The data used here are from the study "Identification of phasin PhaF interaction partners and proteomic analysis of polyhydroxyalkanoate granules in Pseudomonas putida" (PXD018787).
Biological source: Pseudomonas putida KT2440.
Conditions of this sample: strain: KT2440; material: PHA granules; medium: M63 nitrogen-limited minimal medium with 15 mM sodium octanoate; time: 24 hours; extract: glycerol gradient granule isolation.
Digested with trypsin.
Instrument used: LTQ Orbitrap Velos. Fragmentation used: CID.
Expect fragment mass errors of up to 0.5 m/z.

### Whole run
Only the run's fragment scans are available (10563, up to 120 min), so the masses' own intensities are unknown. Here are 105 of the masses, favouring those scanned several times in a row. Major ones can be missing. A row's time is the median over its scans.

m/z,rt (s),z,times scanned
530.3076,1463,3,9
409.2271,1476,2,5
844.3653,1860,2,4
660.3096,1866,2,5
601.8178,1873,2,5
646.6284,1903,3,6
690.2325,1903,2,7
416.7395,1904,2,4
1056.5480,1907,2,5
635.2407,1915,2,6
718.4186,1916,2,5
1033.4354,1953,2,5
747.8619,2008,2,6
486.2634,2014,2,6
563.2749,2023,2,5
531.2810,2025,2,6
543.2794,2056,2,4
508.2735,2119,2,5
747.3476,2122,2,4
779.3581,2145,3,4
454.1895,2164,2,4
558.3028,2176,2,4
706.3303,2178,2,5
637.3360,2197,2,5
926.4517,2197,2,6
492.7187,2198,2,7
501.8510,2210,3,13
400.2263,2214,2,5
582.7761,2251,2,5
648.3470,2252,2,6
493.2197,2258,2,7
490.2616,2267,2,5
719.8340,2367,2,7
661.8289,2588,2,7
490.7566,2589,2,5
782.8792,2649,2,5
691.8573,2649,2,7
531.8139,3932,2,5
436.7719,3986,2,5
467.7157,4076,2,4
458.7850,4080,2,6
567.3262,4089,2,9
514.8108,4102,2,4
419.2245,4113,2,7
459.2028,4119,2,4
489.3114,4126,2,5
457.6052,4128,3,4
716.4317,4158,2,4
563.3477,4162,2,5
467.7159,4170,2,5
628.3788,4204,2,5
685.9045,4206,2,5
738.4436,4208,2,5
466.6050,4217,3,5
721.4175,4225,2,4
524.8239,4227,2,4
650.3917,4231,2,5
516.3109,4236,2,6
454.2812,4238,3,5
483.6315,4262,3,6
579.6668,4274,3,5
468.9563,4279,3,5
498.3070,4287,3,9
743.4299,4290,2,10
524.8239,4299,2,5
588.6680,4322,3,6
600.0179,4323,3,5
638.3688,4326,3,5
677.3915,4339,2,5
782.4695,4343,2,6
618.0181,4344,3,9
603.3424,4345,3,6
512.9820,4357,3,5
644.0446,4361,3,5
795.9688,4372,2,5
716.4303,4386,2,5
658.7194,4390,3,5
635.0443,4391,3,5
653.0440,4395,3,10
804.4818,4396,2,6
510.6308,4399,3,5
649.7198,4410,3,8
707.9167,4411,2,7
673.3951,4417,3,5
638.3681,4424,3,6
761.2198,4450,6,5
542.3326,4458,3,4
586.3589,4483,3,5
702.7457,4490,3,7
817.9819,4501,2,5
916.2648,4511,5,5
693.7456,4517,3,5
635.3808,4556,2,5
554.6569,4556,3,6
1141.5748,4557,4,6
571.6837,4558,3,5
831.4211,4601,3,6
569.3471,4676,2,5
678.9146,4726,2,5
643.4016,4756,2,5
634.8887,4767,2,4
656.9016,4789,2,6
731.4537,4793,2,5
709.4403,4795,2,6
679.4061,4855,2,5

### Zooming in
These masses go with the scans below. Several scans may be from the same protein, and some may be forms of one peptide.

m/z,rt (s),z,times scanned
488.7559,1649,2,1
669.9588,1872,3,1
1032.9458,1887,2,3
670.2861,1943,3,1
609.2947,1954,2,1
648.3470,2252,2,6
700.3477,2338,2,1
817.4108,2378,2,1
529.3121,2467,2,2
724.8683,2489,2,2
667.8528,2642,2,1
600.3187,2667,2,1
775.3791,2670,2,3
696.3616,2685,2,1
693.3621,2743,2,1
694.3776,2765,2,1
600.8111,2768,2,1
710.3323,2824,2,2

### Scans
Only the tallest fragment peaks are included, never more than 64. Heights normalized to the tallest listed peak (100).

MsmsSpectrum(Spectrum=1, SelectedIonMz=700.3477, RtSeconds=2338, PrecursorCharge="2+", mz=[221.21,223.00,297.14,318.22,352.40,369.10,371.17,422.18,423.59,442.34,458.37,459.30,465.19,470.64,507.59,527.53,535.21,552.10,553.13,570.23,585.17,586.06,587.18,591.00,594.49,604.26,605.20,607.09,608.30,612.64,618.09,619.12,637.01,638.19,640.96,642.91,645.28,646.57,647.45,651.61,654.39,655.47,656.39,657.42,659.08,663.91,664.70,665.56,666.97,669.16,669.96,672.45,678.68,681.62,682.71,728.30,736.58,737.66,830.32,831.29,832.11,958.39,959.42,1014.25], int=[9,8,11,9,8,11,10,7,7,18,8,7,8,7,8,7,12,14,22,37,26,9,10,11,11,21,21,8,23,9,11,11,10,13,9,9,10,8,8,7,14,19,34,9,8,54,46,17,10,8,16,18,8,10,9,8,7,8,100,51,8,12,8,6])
Peptide: LEAQQPEPFANR, highly likely, 90%
Protein: Terminase (PP_2309, Q88KI1)
Fragment assignments: 470.64 = y8-H2O(2+), 553.13 = b5-NH3, 570.23 = b5, 604.26 = y5, 830.32 = y7, 831.29 = y7+i, 958.39 = y8, 959.42 = y8+i

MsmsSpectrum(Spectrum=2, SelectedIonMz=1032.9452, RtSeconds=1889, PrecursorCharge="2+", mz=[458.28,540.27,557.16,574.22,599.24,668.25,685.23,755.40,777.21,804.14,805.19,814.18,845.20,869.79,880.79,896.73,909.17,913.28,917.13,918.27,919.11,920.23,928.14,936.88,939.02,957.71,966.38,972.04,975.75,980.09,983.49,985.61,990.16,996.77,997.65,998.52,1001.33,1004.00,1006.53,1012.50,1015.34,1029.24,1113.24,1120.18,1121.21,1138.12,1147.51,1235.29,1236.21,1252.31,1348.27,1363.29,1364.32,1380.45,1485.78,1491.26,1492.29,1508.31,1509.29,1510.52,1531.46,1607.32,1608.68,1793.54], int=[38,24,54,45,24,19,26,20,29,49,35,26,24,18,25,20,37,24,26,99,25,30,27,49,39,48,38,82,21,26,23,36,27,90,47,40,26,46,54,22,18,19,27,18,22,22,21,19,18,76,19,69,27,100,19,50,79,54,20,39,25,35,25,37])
Peptide: (+57.02)-TNNAVQQNGYNDDGNEVR, more likely than not, 70%
Protein: Outer-membrane porin D (oprQ, Q88R66), if the peptide is right
Fragment assignments: 458.28 = b4, 540.27 = b5-NH3, 557.16 = b5, 574.22 = y5, 668.25 = b6-NH3, 685.23 = b6, 804.14 = y7, 896.73 = y16(2+), 909.17 = b8-H2O, 918.27 = y8, 919.11 = y8+i, 966.38 = b9-H2O, 1138.12 = y10, 1147.51 = b10, 1235.29 = y11-NH3, 1236.21 = y11-NH3+i, 1252.31 = y11, 1380.45 = y12, 1508.31 = y13, 1509.29 = y13+i, 1531.46 = b14-NH3, 1607.32 = y14

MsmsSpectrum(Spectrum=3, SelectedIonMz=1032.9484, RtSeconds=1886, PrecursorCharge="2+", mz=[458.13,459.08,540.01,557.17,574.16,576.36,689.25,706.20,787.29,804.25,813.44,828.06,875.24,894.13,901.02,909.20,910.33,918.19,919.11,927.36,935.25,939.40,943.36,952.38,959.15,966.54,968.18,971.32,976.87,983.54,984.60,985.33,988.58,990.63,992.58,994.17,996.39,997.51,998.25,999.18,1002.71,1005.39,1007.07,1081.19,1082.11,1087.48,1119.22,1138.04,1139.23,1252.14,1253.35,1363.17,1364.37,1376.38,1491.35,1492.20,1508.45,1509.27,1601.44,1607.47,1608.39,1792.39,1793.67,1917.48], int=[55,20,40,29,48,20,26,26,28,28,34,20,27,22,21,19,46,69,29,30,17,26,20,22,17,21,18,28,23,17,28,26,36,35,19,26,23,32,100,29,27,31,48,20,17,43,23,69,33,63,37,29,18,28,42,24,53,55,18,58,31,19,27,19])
Peptide: (+57.02)-TNNAVQQNGYNDDGNEVR, more likely than not, 70%
Protein: Outer-membrane porin D (oprQ, Q88R66), if the peptide is right
Fragment assignments: 458.13 = b4, 459.08 = b4+i, 540.01 = b5-NH3, 557.17 = b5, 574.16 = y5, 689.25 = y6, 787.29 = y7-NH3, 804.25 = y7, 813.44 = b7, 909.20 = b8-H2O, 910.33 = b8-NH3, 918.19 = y8, 919.11 = y8+i, 927.36 = b8, 1081.19 = y9, 1138.04 = y10, 1139.23 = y10+i, 1252.14 = y11, 1376.38 = b12, 1491.35 = b13, 1492.20 = b13+i, 1508.45 = y13, 1509.27 = y13+i, 1607.47 = y14, 1608.39 = y14+i, 1792.39 = y16

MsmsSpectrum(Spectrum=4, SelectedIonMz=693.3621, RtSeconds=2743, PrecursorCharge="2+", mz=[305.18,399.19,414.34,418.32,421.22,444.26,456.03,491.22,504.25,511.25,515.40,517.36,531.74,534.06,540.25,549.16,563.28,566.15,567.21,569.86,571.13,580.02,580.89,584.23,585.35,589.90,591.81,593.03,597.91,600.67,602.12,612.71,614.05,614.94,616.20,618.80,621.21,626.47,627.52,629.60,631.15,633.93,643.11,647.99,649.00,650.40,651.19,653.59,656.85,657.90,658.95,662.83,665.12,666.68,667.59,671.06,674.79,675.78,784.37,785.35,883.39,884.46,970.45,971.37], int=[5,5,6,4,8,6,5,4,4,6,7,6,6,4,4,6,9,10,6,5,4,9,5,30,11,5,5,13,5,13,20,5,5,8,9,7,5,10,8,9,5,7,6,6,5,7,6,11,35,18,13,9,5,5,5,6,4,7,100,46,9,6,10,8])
Peptide: DDGQSVPAVVIGTK, almost certain, 99%
Protein: Quinate dehydrogenase (Quinone) (quiA, Q88GZ6)
Fragment assignments: 305.18 = y3, 517.36 = y5, 584.23 = b6-H2O, 585.35 = b6-H2O+i, 602.12 = b6, 616.20 = y6, 784.37 = y8, 785.35 = y8+i, 883.39 = y9, 884.46 = y9+i, 970.45 = y10

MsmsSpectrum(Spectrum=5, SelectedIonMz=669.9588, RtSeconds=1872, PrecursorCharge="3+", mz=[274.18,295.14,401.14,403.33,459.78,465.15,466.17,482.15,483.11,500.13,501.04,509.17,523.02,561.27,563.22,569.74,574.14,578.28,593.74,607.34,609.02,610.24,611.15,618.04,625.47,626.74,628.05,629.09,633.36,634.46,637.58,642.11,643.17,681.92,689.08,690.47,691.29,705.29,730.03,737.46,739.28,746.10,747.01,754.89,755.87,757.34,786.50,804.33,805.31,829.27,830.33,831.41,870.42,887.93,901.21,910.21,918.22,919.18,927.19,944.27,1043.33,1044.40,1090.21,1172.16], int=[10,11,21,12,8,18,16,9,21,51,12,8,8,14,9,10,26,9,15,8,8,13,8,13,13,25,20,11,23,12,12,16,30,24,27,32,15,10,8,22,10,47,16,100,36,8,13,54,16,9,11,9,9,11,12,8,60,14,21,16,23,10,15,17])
Peptide: TNNAVQQNGYNDDGNEVR, almost certain, 99%
Protein: Outer-membrane porin D (oprQ, Q88R66)
Fragment assignments: 274.18 = y2, 401.14 = b4, 459.78 = y8(2+), 482.15 = b5-H2O, 483.11 = b5-NH3, 500.13 = b5, 501.04 = b5+i, 569.74 = y10(2+), 574.14 = y5, 593.74 = b11-H2O(2+), 610.24 = b6-H2O, 626.74 = y11(2+), 628.05 = b6, 689.08 = y6, 690.47 = y12(2+), 739.28 = b7-NH3, 746.10 = b14(2+), 754.89 = y13(2+), 804.33 = y7 or y14(2+), 870.42 = b8, 901.21 = y8-NH3, 918.22 = y8, 919.18 = y8+i, 927.19 = b9, 1090.21 = b10

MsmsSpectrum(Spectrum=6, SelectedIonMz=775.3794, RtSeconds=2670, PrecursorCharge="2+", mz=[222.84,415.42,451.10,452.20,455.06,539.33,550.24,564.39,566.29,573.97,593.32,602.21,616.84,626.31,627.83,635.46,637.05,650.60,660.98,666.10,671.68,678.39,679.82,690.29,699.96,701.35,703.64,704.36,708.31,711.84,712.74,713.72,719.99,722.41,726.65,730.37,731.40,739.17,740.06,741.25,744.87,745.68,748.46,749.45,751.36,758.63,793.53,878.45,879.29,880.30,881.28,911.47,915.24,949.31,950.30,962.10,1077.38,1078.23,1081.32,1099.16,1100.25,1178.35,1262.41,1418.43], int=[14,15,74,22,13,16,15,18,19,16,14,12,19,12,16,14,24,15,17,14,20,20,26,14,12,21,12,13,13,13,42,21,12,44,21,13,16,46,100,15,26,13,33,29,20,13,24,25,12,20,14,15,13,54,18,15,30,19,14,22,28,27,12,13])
Peptide: GGADATQADQAIYLR, almost certain, 99%
Protein: Beta-monoglucosyldiacylglycerol synthase (PP_1526, Q88MP4)
Fragment assignments: 451.10 = y3, 452.20 = y3+i, 455.06 = b6-H2O, 539.33 = y9(2+), 564.39 = y4, 635.46 = y5, 878.45 = y7, 879.29 = y7+i, 915.24 = b10, 949.31 = y8, 950.30 = y8+i, 1077.38 = y9, 1078.23 = y9+i, 1081.32 = b12-H2O, 1099.16 = b12, 1178.35 = y10, 1262.41 = b13, 1418.43 = y13-NH3

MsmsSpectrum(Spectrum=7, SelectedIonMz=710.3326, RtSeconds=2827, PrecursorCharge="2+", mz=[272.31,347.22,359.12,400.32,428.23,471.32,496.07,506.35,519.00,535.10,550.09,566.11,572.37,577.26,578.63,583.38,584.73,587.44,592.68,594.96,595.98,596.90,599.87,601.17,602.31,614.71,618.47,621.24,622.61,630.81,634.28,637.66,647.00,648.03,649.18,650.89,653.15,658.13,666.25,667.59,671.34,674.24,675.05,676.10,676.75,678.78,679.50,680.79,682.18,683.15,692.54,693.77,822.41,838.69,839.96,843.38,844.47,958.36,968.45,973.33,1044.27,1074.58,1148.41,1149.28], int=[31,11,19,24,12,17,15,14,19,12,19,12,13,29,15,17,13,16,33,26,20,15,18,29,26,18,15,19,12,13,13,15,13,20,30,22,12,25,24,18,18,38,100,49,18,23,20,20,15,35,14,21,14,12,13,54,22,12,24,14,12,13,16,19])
Peptide: AFQDDPFQAQPR, almost certain, 99%
Protein: Membrane protein FxsA (PP_1359, Q88N57)
Fragment assignments: 272.31 = y2, 347.22 = b3, 400.32 = y3, 471.32 = y4, 577.26 = b5, 674.24 = b6, 675.05 = y11(2+), 843.38 = y7, 844.47 = y7+i, 958.36 = y8, 1148.41 = b10

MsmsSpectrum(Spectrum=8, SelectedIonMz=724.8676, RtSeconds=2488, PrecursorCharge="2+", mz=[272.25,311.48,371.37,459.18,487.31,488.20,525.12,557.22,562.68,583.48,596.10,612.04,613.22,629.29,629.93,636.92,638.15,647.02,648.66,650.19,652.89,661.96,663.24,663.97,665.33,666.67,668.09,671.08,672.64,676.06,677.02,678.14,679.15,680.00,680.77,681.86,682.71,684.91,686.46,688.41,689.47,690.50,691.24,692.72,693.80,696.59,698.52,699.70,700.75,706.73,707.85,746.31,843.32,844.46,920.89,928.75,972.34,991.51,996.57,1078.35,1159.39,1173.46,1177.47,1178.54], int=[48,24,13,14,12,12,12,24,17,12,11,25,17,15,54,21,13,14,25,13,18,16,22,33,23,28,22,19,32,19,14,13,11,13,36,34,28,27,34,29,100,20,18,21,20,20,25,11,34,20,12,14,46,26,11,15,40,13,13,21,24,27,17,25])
Peptide: IYTVEGTQADVPR, almost certain, 99%
Protein: Beta-monoglucosyldiacylglycerol synthase (PP_1526, Q88MP4)
Fragment assignments: 272.25 = y2, 459.18 = b4-H2O, 557.22 = y5, 663.24 = b6, 746.31 = b7-H2O, 843.32 = y8, 844.46 = y8+i, 972.34 = y9, 1078.35 = b10, 1159.39 = b11-H2O, 1177.47 = b11

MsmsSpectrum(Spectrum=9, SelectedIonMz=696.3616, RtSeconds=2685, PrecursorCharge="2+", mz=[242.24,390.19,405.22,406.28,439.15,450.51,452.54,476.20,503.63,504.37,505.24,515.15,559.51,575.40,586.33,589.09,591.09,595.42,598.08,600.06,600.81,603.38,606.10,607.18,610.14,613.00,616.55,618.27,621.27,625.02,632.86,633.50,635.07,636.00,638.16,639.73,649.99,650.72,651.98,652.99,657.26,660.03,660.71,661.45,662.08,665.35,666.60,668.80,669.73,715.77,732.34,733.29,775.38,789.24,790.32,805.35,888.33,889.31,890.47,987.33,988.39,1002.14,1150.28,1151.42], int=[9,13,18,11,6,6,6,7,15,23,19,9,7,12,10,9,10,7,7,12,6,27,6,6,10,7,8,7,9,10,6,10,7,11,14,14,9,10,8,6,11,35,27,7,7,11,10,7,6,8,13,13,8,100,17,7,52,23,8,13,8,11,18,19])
Peptide: (+57.02)-LAYVVGDNINTR, more likely than not, 65%
Protein: Outer-membrane porin D (oprQ, Q88R66), if the peptide is right
Fragment assignments: 242.24 = b2, 390.19 = y3, 405.22 = b3, 476.20 = a4, 504.37 = b4, 603.38 = b5, 660.03 = b6, 732.34 = y6, 775.38 = b7, 789.24 = y7, 790.32 = y7+i, 888.33 = y8, 987.33 = y9, 988.39 = y9+i, 1150.28 = y10

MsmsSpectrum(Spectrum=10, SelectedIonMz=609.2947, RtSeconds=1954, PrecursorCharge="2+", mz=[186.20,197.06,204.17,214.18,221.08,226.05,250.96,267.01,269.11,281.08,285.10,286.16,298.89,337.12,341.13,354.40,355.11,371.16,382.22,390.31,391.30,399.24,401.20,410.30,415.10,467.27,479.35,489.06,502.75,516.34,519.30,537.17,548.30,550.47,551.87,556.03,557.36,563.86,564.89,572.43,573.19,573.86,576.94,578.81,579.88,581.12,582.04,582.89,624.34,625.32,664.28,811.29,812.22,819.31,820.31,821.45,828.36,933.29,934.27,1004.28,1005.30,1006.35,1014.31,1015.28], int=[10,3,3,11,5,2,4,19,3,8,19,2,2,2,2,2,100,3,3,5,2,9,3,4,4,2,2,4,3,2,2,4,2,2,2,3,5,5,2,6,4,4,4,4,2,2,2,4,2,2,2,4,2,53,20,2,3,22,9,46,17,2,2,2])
Peptide: NVANPQGFGEGK, almost certain, 99%
Protein: Outer-membrane porin D (oprQ, Q88R66)
Fragment assignments: 186.20 = a2 or y2-H2O, 197.06 = b2-NH3, 204.17 = y2, 214.18 = b2, 267.01 = b3-H2O, 285.10 = b3, 371.16 = a4, 382.22 = b4-NH3, 390.31 = y4, 399.24 = b4, 410.30 = y8(2+), 502.75 = y10(2+), 537.17 = y5, 664.28 = b7-NH3, 811.29 = b8-NH3, 812.22 = b8-NH3+i, 819.31 = y8, 820.31 = y8+i, 828.36 = b8, 933.29 = y9, 934.27 = y9+i, 1004.28 = y10, 1005.30 = y10+i, 1014.31 = b10, 1015.28 = b10+i

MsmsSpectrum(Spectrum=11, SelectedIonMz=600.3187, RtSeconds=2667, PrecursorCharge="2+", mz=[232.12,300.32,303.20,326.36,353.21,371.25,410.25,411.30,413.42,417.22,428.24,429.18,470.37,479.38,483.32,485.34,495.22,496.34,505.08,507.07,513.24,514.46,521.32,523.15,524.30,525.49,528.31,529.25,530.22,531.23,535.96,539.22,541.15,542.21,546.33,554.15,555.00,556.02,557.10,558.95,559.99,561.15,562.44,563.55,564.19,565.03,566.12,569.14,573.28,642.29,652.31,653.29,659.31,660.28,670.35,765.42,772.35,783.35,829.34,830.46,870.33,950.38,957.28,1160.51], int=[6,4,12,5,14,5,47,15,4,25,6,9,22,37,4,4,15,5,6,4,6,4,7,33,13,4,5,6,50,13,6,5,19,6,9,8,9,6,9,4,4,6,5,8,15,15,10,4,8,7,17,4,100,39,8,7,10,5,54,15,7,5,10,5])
Peptide: EIQGLELNAGR, almost certain, 99%
Protein: Outer-membrane porin D (oprQ, Q88R66)
Fragment assignments: 232.12 = y2, 303.20 = y3, 353.21 = b3-H2O, 371.25 = b3, 410.25 = b4-H2O, 411.30 = b4-H2O+i, 417.22 = y4, 428.24 = b4, 470.37 = y9-H2O(2+), 479.38 = y9(2+), 523.15 = b5-H2O, 524.30 = b5-H2O+i, 530.22 = y5, 531.23 = y5+i, 535.96 = y10(2+), 541.15 = b5, 542.21 = b5+i, 652.31 = b6-H2O, 659.31 = y6, 660.28 = y6+i, 670.35 = b6, 765.42 = b7-H2O, 772.35 = y7, 783.35 = b7, 829.34 = y8, 830.46 = y8+i, 950.38 = b9-H2O, 957.28 = y9

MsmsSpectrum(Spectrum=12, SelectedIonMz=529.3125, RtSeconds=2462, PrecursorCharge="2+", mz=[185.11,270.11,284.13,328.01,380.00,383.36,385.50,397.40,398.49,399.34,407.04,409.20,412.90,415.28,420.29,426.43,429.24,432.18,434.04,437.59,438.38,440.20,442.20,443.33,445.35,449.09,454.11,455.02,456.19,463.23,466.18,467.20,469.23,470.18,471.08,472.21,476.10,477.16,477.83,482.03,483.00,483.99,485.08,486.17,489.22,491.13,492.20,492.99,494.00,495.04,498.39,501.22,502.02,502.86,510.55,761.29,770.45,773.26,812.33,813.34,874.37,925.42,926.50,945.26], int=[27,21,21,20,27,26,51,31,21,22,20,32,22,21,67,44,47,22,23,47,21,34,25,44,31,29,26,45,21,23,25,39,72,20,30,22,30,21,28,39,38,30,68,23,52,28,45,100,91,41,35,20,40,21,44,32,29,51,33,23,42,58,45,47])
Peptide: no confident match

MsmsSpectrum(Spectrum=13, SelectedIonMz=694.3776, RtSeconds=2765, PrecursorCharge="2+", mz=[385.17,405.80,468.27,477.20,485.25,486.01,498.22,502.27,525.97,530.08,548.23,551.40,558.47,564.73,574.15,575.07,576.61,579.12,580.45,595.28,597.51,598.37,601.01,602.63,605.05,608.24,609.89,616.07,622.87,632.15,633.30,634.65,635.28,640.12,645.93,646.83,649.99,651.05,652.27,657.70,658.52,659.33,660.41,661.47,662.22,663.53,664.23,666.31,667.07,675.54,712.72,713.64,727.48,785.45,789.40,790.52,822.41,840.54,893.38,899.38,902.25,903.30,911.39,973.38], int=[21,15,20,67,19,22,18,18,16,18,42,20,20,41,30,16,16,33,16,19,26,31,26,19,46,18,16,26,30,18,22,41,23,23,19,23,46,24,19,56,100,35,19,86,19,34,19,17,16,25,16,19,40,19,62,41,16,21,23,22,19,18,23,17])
Peptide: EIATAIQLANTSR, almost certain, 99%
Protein: Beta-monoglucosyldiacylglycerol synthase (PP_1526, Q88MP4)
Fragment assignments: 468.27 = b5-H2O, 477.20 = y4, 548.23 = y5, 661.47 = y6, 727.48 = b7, 789.40 = y7, 822.41 = b8-H2O, 840.54 = b8

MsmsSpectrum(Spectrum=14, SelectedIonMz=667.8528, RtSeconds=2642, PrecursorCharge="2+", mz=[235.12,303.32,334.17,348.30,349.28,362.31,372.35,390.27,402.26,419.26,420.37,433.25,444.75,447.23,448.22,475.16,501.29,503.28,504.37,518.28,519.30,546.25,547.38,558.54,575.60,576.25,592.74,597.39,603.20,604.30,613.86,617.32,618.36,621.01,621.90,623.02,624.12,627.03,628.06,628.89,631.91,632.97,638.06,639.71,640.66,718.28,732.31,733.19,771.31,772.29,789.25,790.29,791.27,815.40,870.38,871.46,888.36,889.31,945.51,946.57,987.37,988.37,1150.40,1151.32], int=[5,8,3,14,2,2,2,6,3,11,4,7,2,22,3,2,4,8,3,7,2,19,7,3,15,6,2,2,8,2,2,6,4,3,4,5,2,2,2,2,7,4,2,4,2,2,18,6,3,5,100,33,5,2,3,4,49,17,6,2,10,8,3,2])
Peptide: LAYVVGDNINTR, almost certain, 99%
Protein: Outer-membrane porin D (oprQ, Q88R66)
Fragment assignments: 348.30 = b3, 390.27 = y3, 419.26 = a4, 444.75 = y8(2+), 447.23 = b4, 448.22 = b4+i, 503.28 = y4, 504.37 = y4+i, 518.28 = a5, 546.25 = b5, 547.38 = b5+i, 575.60 = y10(2+), 617.32 = y5, 718.28 = b7, 732.31 = y6, 733.19 = y6+i, 771.31 = y7-H2O, 772.29 = y7-NH3, 789.25 = y7, 790.29 = y7+i, 815.40 = b8-NH3, 870.38 = y8-H2O, 871.46 = y8-NH3, 888.36 = y8, 889.31 = y8+i, 945.51 = b9, 946.57 = b9+i, 987.37 = y9, 988.37 = y9+i

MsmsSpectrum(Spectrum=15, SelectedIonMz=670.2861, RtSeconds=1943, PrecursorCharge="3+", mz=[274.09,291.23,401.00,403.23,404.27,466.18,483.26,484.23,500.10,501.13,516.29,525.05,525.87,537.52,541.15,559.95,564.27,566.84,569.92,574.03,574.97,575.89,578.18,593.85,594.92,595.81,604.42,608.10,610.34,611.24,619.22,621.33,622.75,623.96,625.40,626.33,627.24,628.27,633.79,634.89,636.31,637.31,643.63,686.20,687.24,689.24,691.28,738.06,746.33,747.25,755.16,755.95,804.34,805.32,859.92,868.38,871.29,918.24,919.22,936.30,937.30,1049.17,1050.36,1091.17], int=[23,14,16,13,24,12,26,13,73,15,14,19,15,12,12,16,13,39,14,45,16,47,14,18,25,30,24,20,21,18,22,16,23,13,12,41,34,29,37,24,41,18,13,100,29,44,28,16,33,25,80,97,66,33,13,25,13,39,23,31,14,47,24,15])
Compared with scan 5, the neutral mass is about 0.98 Da heavier. The peaks in common include scan 5's b4, b5, y2, y5, y6, y8, y10(2+) and y13(2+).
Peptide: TNNAVQQN(+0.98)GYNDDGNEVR, highly likely, 95%
Protein: Outer-membrane porin D (oprQ, Q88R66)
Fragment assignments: 274.09 = y2, 401.00 = b4, 403.23 = y3, 500.10 = b5, 501.13 = b5+i, 541.15 = y9(2+), 569.92 = y10(2+), 574.03 = y5, 574.97 = y5+i, 689.24 = y6, 691.28 = y12(2+), 755.16 = y13(2+), 804.34 = y7, 805.32 = y7+i, 868.38 = b16(2+), 871.29 = b8, 918.24 = y8, 919.22 = y8+i, 1091.17 = b10

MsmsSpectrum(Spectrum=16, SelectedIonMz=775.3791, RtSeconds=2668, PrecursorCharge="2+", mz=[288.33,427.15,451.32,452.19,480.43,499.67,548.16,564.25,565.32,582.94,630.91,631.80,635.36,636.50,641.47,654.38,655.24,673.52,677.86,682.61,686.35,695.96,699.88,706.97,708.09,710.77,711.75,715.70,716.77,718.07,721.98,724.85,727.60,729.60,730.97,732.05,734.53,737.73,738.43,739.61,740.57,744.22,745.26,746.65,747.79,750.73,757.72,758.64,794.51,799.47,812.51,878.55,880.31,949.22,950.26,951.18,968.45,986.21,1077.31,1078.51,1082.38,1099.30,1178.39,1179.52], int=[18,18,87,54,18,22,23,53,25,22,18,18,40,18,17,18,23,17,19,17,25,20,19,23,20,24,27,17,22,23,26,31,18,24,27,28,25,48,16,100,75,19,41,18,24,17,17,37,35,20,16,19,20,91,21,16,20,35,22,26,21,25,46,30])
Same precursor as scan 6 and at about the same time. Recurring here: scan 6's b12, y3, y4, y5, y8, y9 and y10.
Peptide: GGADATQADQAIYLR, almost certain, 99%
Protein: Beta-monoglucosyldiacylglycerol synthase (PP_1526, Q88MP4)
Fragment assignments: 451.32 = y3, 564.25 = y4, 565.32 = y4+i, 635.36 = y5, 636.50 = y5+i, 745.26 = y6-H2O, 949.22 = y8, 950.26 = y8+i, 986.21 = b11, 1077.31 = y9, 1082.38 = b12-NH3, 1099.30 = b12, 1178.39 = y10, 1179.52 = y10+i

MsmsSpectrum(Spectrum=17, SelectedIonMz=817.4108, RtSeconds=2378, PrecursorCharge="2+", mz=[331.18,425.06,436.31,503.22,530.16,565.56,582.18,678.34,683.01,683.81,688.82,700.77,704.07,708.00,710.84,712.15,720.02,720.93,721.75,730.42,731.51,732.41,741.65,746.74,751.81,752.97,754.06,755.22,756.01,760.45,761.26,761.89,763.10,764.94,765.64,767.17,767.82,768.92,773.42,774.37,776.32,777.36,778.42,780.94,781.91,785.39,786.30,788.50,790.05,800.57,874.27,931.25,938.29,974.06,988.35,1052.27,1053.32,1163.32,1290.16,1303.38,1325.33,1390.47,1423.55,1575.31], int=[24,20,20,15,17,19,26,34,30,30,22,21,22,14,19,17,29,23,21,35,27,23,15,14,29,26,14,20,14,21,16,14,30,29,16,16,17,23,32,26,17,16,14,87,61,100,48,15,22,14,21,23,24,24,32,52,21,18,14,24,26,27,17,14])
Peptide: LPVGSQGGPM(+15.99)TYVSPK, highly likely, 90%
Protein: Quinate dehydrogenase (Quinone) (quiA, Q88GZ6)
Fragment assignments: 331.18 = y3, 582.18 = b6, 678.34 = b8-H2O, 712.15 = y14(2+), 776.32 = b9-NH3, 938.29 = y8, 1052.27 = y10, 1053.32 = y10+i, 1163.32 = y11-NH3, 1303.38 = b13, 1390.47 = b14, 1423.55 = y14

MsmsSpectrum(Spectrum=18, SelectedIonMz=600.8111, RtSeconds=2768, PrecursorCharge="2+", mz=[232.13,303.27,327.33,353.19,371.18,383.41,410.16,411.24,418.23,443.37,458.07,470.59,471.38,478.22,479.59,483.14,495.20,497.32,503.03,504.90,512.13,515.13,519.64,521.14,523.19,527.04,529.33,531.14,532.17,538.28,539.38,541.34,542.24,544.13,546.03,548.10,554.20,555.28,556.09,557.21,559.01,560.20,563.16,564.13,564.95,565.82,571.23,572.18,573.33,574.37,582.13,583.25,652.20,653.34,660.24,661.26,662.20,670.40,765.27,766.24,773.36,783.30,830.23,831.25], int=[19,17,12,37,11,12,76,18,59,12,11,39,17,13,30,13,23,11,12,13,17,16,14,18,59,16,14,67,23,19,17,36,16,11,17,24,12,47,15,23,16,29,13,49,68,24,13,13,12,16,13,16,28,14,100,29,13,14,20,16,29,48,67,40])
Relative to scan 11, the neutral mass is about 0.98 Da heavier. Recurring here: scan 11's b3, b5, b6, b7, y2, y3 and y9(2+).
Peptide: EIQGLELN(+0.98)AGR, almost certain, 99%
Protein: Outer-membrane porin D (oprQ, Q88R66)
Fragment assignments: 232.13 = y2, 303.27 = y3, 353.19 = b3-H2O, 371.18 = b3, 410.16 = b4-H2O, 418.23 = y4, 479.59 = y9(2+), 523.19 = b5-H2O, 531.14 = y5, 532.17 = y5+i, 541.34 = b5, 542.24 = b5+i, 652.20 = b6-H2O, 653.34 = b6-H2O+i, 660.24 = y6, 661.26 = y6+i, 670.40 = b6, 765.27 = b7-H2O, 773.36 = y7, 783.30 = b7, 830.23 = y8, 831.25 = y8+i

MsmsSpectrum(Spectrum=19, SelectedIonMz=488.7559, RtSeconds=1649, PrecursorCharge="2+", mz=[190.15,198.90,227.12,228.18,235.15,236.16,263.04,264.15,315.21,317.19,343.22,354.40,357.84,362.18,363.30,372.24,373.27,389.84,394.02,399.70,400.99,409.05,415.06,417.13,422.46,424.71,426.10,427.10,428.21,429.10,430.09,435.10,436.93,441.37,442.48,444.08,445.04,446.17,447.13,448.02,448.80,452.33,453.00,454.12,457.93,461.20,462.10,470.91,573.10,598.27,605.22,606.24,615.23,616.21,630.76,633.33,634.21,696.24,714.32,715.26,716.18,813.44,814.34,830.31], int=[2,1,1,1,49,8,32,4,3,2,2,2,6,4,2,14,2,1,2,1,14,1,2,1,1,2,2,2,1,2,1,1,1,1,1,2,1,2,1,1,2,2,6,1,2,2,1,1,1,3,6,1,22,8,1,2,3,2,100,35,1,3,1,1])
Peptide: YVVQDGPAK, almost certain, 99%
Protein: Outer-membrane porin D (oprQ, Q88R66)
Fragment assignments: 235.15 = a2, 263.04 = b2, 315.21 = y3, 357.84 = y7(2+), 362.18 = b3, 372.24 = y4, 373.27 = y4+i, 598.27 = y6-NH3, 605.22 = b5, 606.24 = b5+i, 615.23 = y6, 616.21 = y6+i, 634.21 = a6, 714.32 = y7, 715.26 = y7+i

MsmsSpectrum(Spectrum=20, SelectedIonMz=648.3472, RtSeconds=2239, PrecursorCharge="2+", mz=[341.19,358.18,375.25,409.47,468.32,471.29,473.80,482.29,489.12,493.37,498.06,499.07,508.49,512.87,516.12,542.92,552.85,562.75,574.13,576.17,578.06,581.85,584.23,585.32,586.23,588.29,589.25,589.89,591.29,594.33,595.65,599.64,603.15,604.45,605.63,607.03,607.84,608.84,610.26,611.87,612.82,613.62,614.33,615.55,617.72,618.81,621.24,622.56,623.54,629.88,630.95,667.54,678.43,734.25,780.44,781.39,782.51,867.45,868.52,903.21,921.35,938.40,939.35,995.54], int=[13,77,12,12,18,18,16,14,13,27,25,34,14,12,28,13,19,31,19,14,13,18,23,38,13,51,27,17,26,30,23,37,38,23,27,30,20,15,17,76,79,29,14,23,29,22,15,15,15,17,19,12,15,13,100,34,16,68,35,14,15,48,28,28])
Peptide: GNEQSPVLINPK, almost certain, 99%
Protein: Translation related protein (yhhJ, Q88CH3)
Fragment assignments: 358.18 = y3, 471.29 = y4, 499.07 = b5-NH3, 516.12 = b5, 562.75 = y10(2+), 584.23 = y5, 780.44 = y7, 781.39 = y7+i, 867.45 = y8, 868.52 = y8+i, 938.40 = b9, 939.35 = b9+i, 995.54 = y9

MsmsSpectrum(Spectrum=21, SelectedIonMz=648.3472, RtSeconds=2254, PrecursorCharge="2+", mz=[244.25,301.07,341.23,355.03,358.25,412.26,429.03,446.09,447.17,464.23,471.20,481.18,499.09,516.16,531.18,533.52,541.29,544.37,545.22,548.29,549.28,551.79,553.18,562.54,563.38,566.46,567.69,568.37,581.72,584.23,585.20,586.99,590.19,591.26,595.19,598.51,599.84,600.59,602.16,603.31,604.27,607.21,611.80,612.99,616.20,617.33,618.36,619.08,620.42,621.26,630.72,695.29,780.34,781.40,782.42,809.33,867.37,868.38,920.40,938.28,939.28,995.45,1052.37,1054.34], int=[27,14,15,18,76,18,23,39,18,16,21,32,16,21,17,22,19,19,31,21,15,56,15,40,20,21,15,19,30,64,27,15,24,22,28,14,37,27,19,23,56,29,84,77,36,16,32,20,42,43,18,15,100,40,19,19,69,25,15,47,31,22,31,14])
Same precursor as scan 20 and at about the same time. Recurring here: that scan's b5, b9, y3, y4, y5, y7, y8 and y9.
Peptide: GNEQSPVLINPK, almost certain, 99%
Protein: Translation related protein (yhhJ, Q88CH3)
Fragment assignments: 301.07 = b3, 358.25 = y3, 429.03 = b4, 471.20 = y4, 499.09 = b5-NH3, 516.16 = b5, 584.23 = y5, 585.20 = y5+i, 595.19 = b6-H2O, 780.34 = y7, 781.40 = y7+i, 867.37 = y8, 868.38 = y8+i, 920.40 = b9-H2O, 938.28 = b9, 939.28 = b9+i, 995.45 = y9, 1052.37 = b10

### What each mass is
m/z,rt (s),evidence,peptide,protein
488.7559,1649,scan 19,YVVQDGPAK,oprQ
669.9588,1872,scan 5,TNNAVQQNGYNDDGNEVR,oprQ
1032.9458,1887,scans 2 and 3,(+57.02)-TNNAVQQNGYNDDGNEVR (uncertain),"oprQ, if the peptide is right"
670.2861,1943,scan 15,TNNAVQQN(+0.98)GYNDDGNEVR,oprQ
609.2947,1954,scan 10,NVANPQGFGEGK,oprQ
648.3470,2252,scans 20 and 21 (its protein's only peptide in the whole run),GNEQSPVLINPK,yhhJ (rests on one peptide)
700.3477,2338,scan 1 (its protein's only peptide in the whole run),LEAQQPEPFANR,Terminase (Q88KI1) (rests on one peptide)
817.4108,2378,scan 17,LPVGSQGGPM(+15.99)TYVSPK,quiA
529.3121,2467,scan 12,unknown,-
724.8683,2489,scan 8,IYTVEGTQADVPR,Beta-monoglucosyldiacylglycerol synthase (Q88MP4)
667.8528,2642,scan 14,LAYVVGDNINTR,oprQ
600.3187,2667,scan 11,EIQGLELNAGR,oprQ
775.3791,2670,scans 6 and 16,GGADATQADQAIYLR,Beta-monoglucosyldiacylglycerol synthase (Q88MP4)
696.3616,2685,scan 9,(+57.02)-LAYVVGDNINTR (uncertain),"oprQ, if the peptide is right"
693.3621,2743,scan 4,DDGQSVPAVVIGTK,quiA
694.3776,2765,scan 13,EIATAIQLANTSR,Beta-monoglucosyldiacylglycerol synthase (Q88MP4)
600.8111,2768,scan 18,EIQGLELN(+0.98)AGR,oprQ
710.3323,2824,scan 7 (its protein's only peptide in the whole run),AFQDDPFQAQPR,Membrane protein FxsA (Q88N57) (rests on one peptide)

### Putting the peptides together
- Scans 4 and 17: 2 peptides of Quinate dehydrogenase (Quinone) (quiA, Q88GZ6). These scans cover residues 493-506 and 761-776 of its 805 residues.
- Scans 5, 10, 11, 14, 15, 18 and 19: 5 peptides of Outer-membrane porin D (oprQ, Q88R66). These scans cover residues 172-182, 358-381, 391-399 and 412-429 of its 439 residues. Scans 2, 3 and 9 may belong here too.
- Scans 6, 8, 13 and 16: 3 peptides of Beta-monoglucosyldiacylglycerol synthase (PP_1526, Q88MP4). These scans cover residues 81-93, 118-130 and 240-254 of its 863 residues.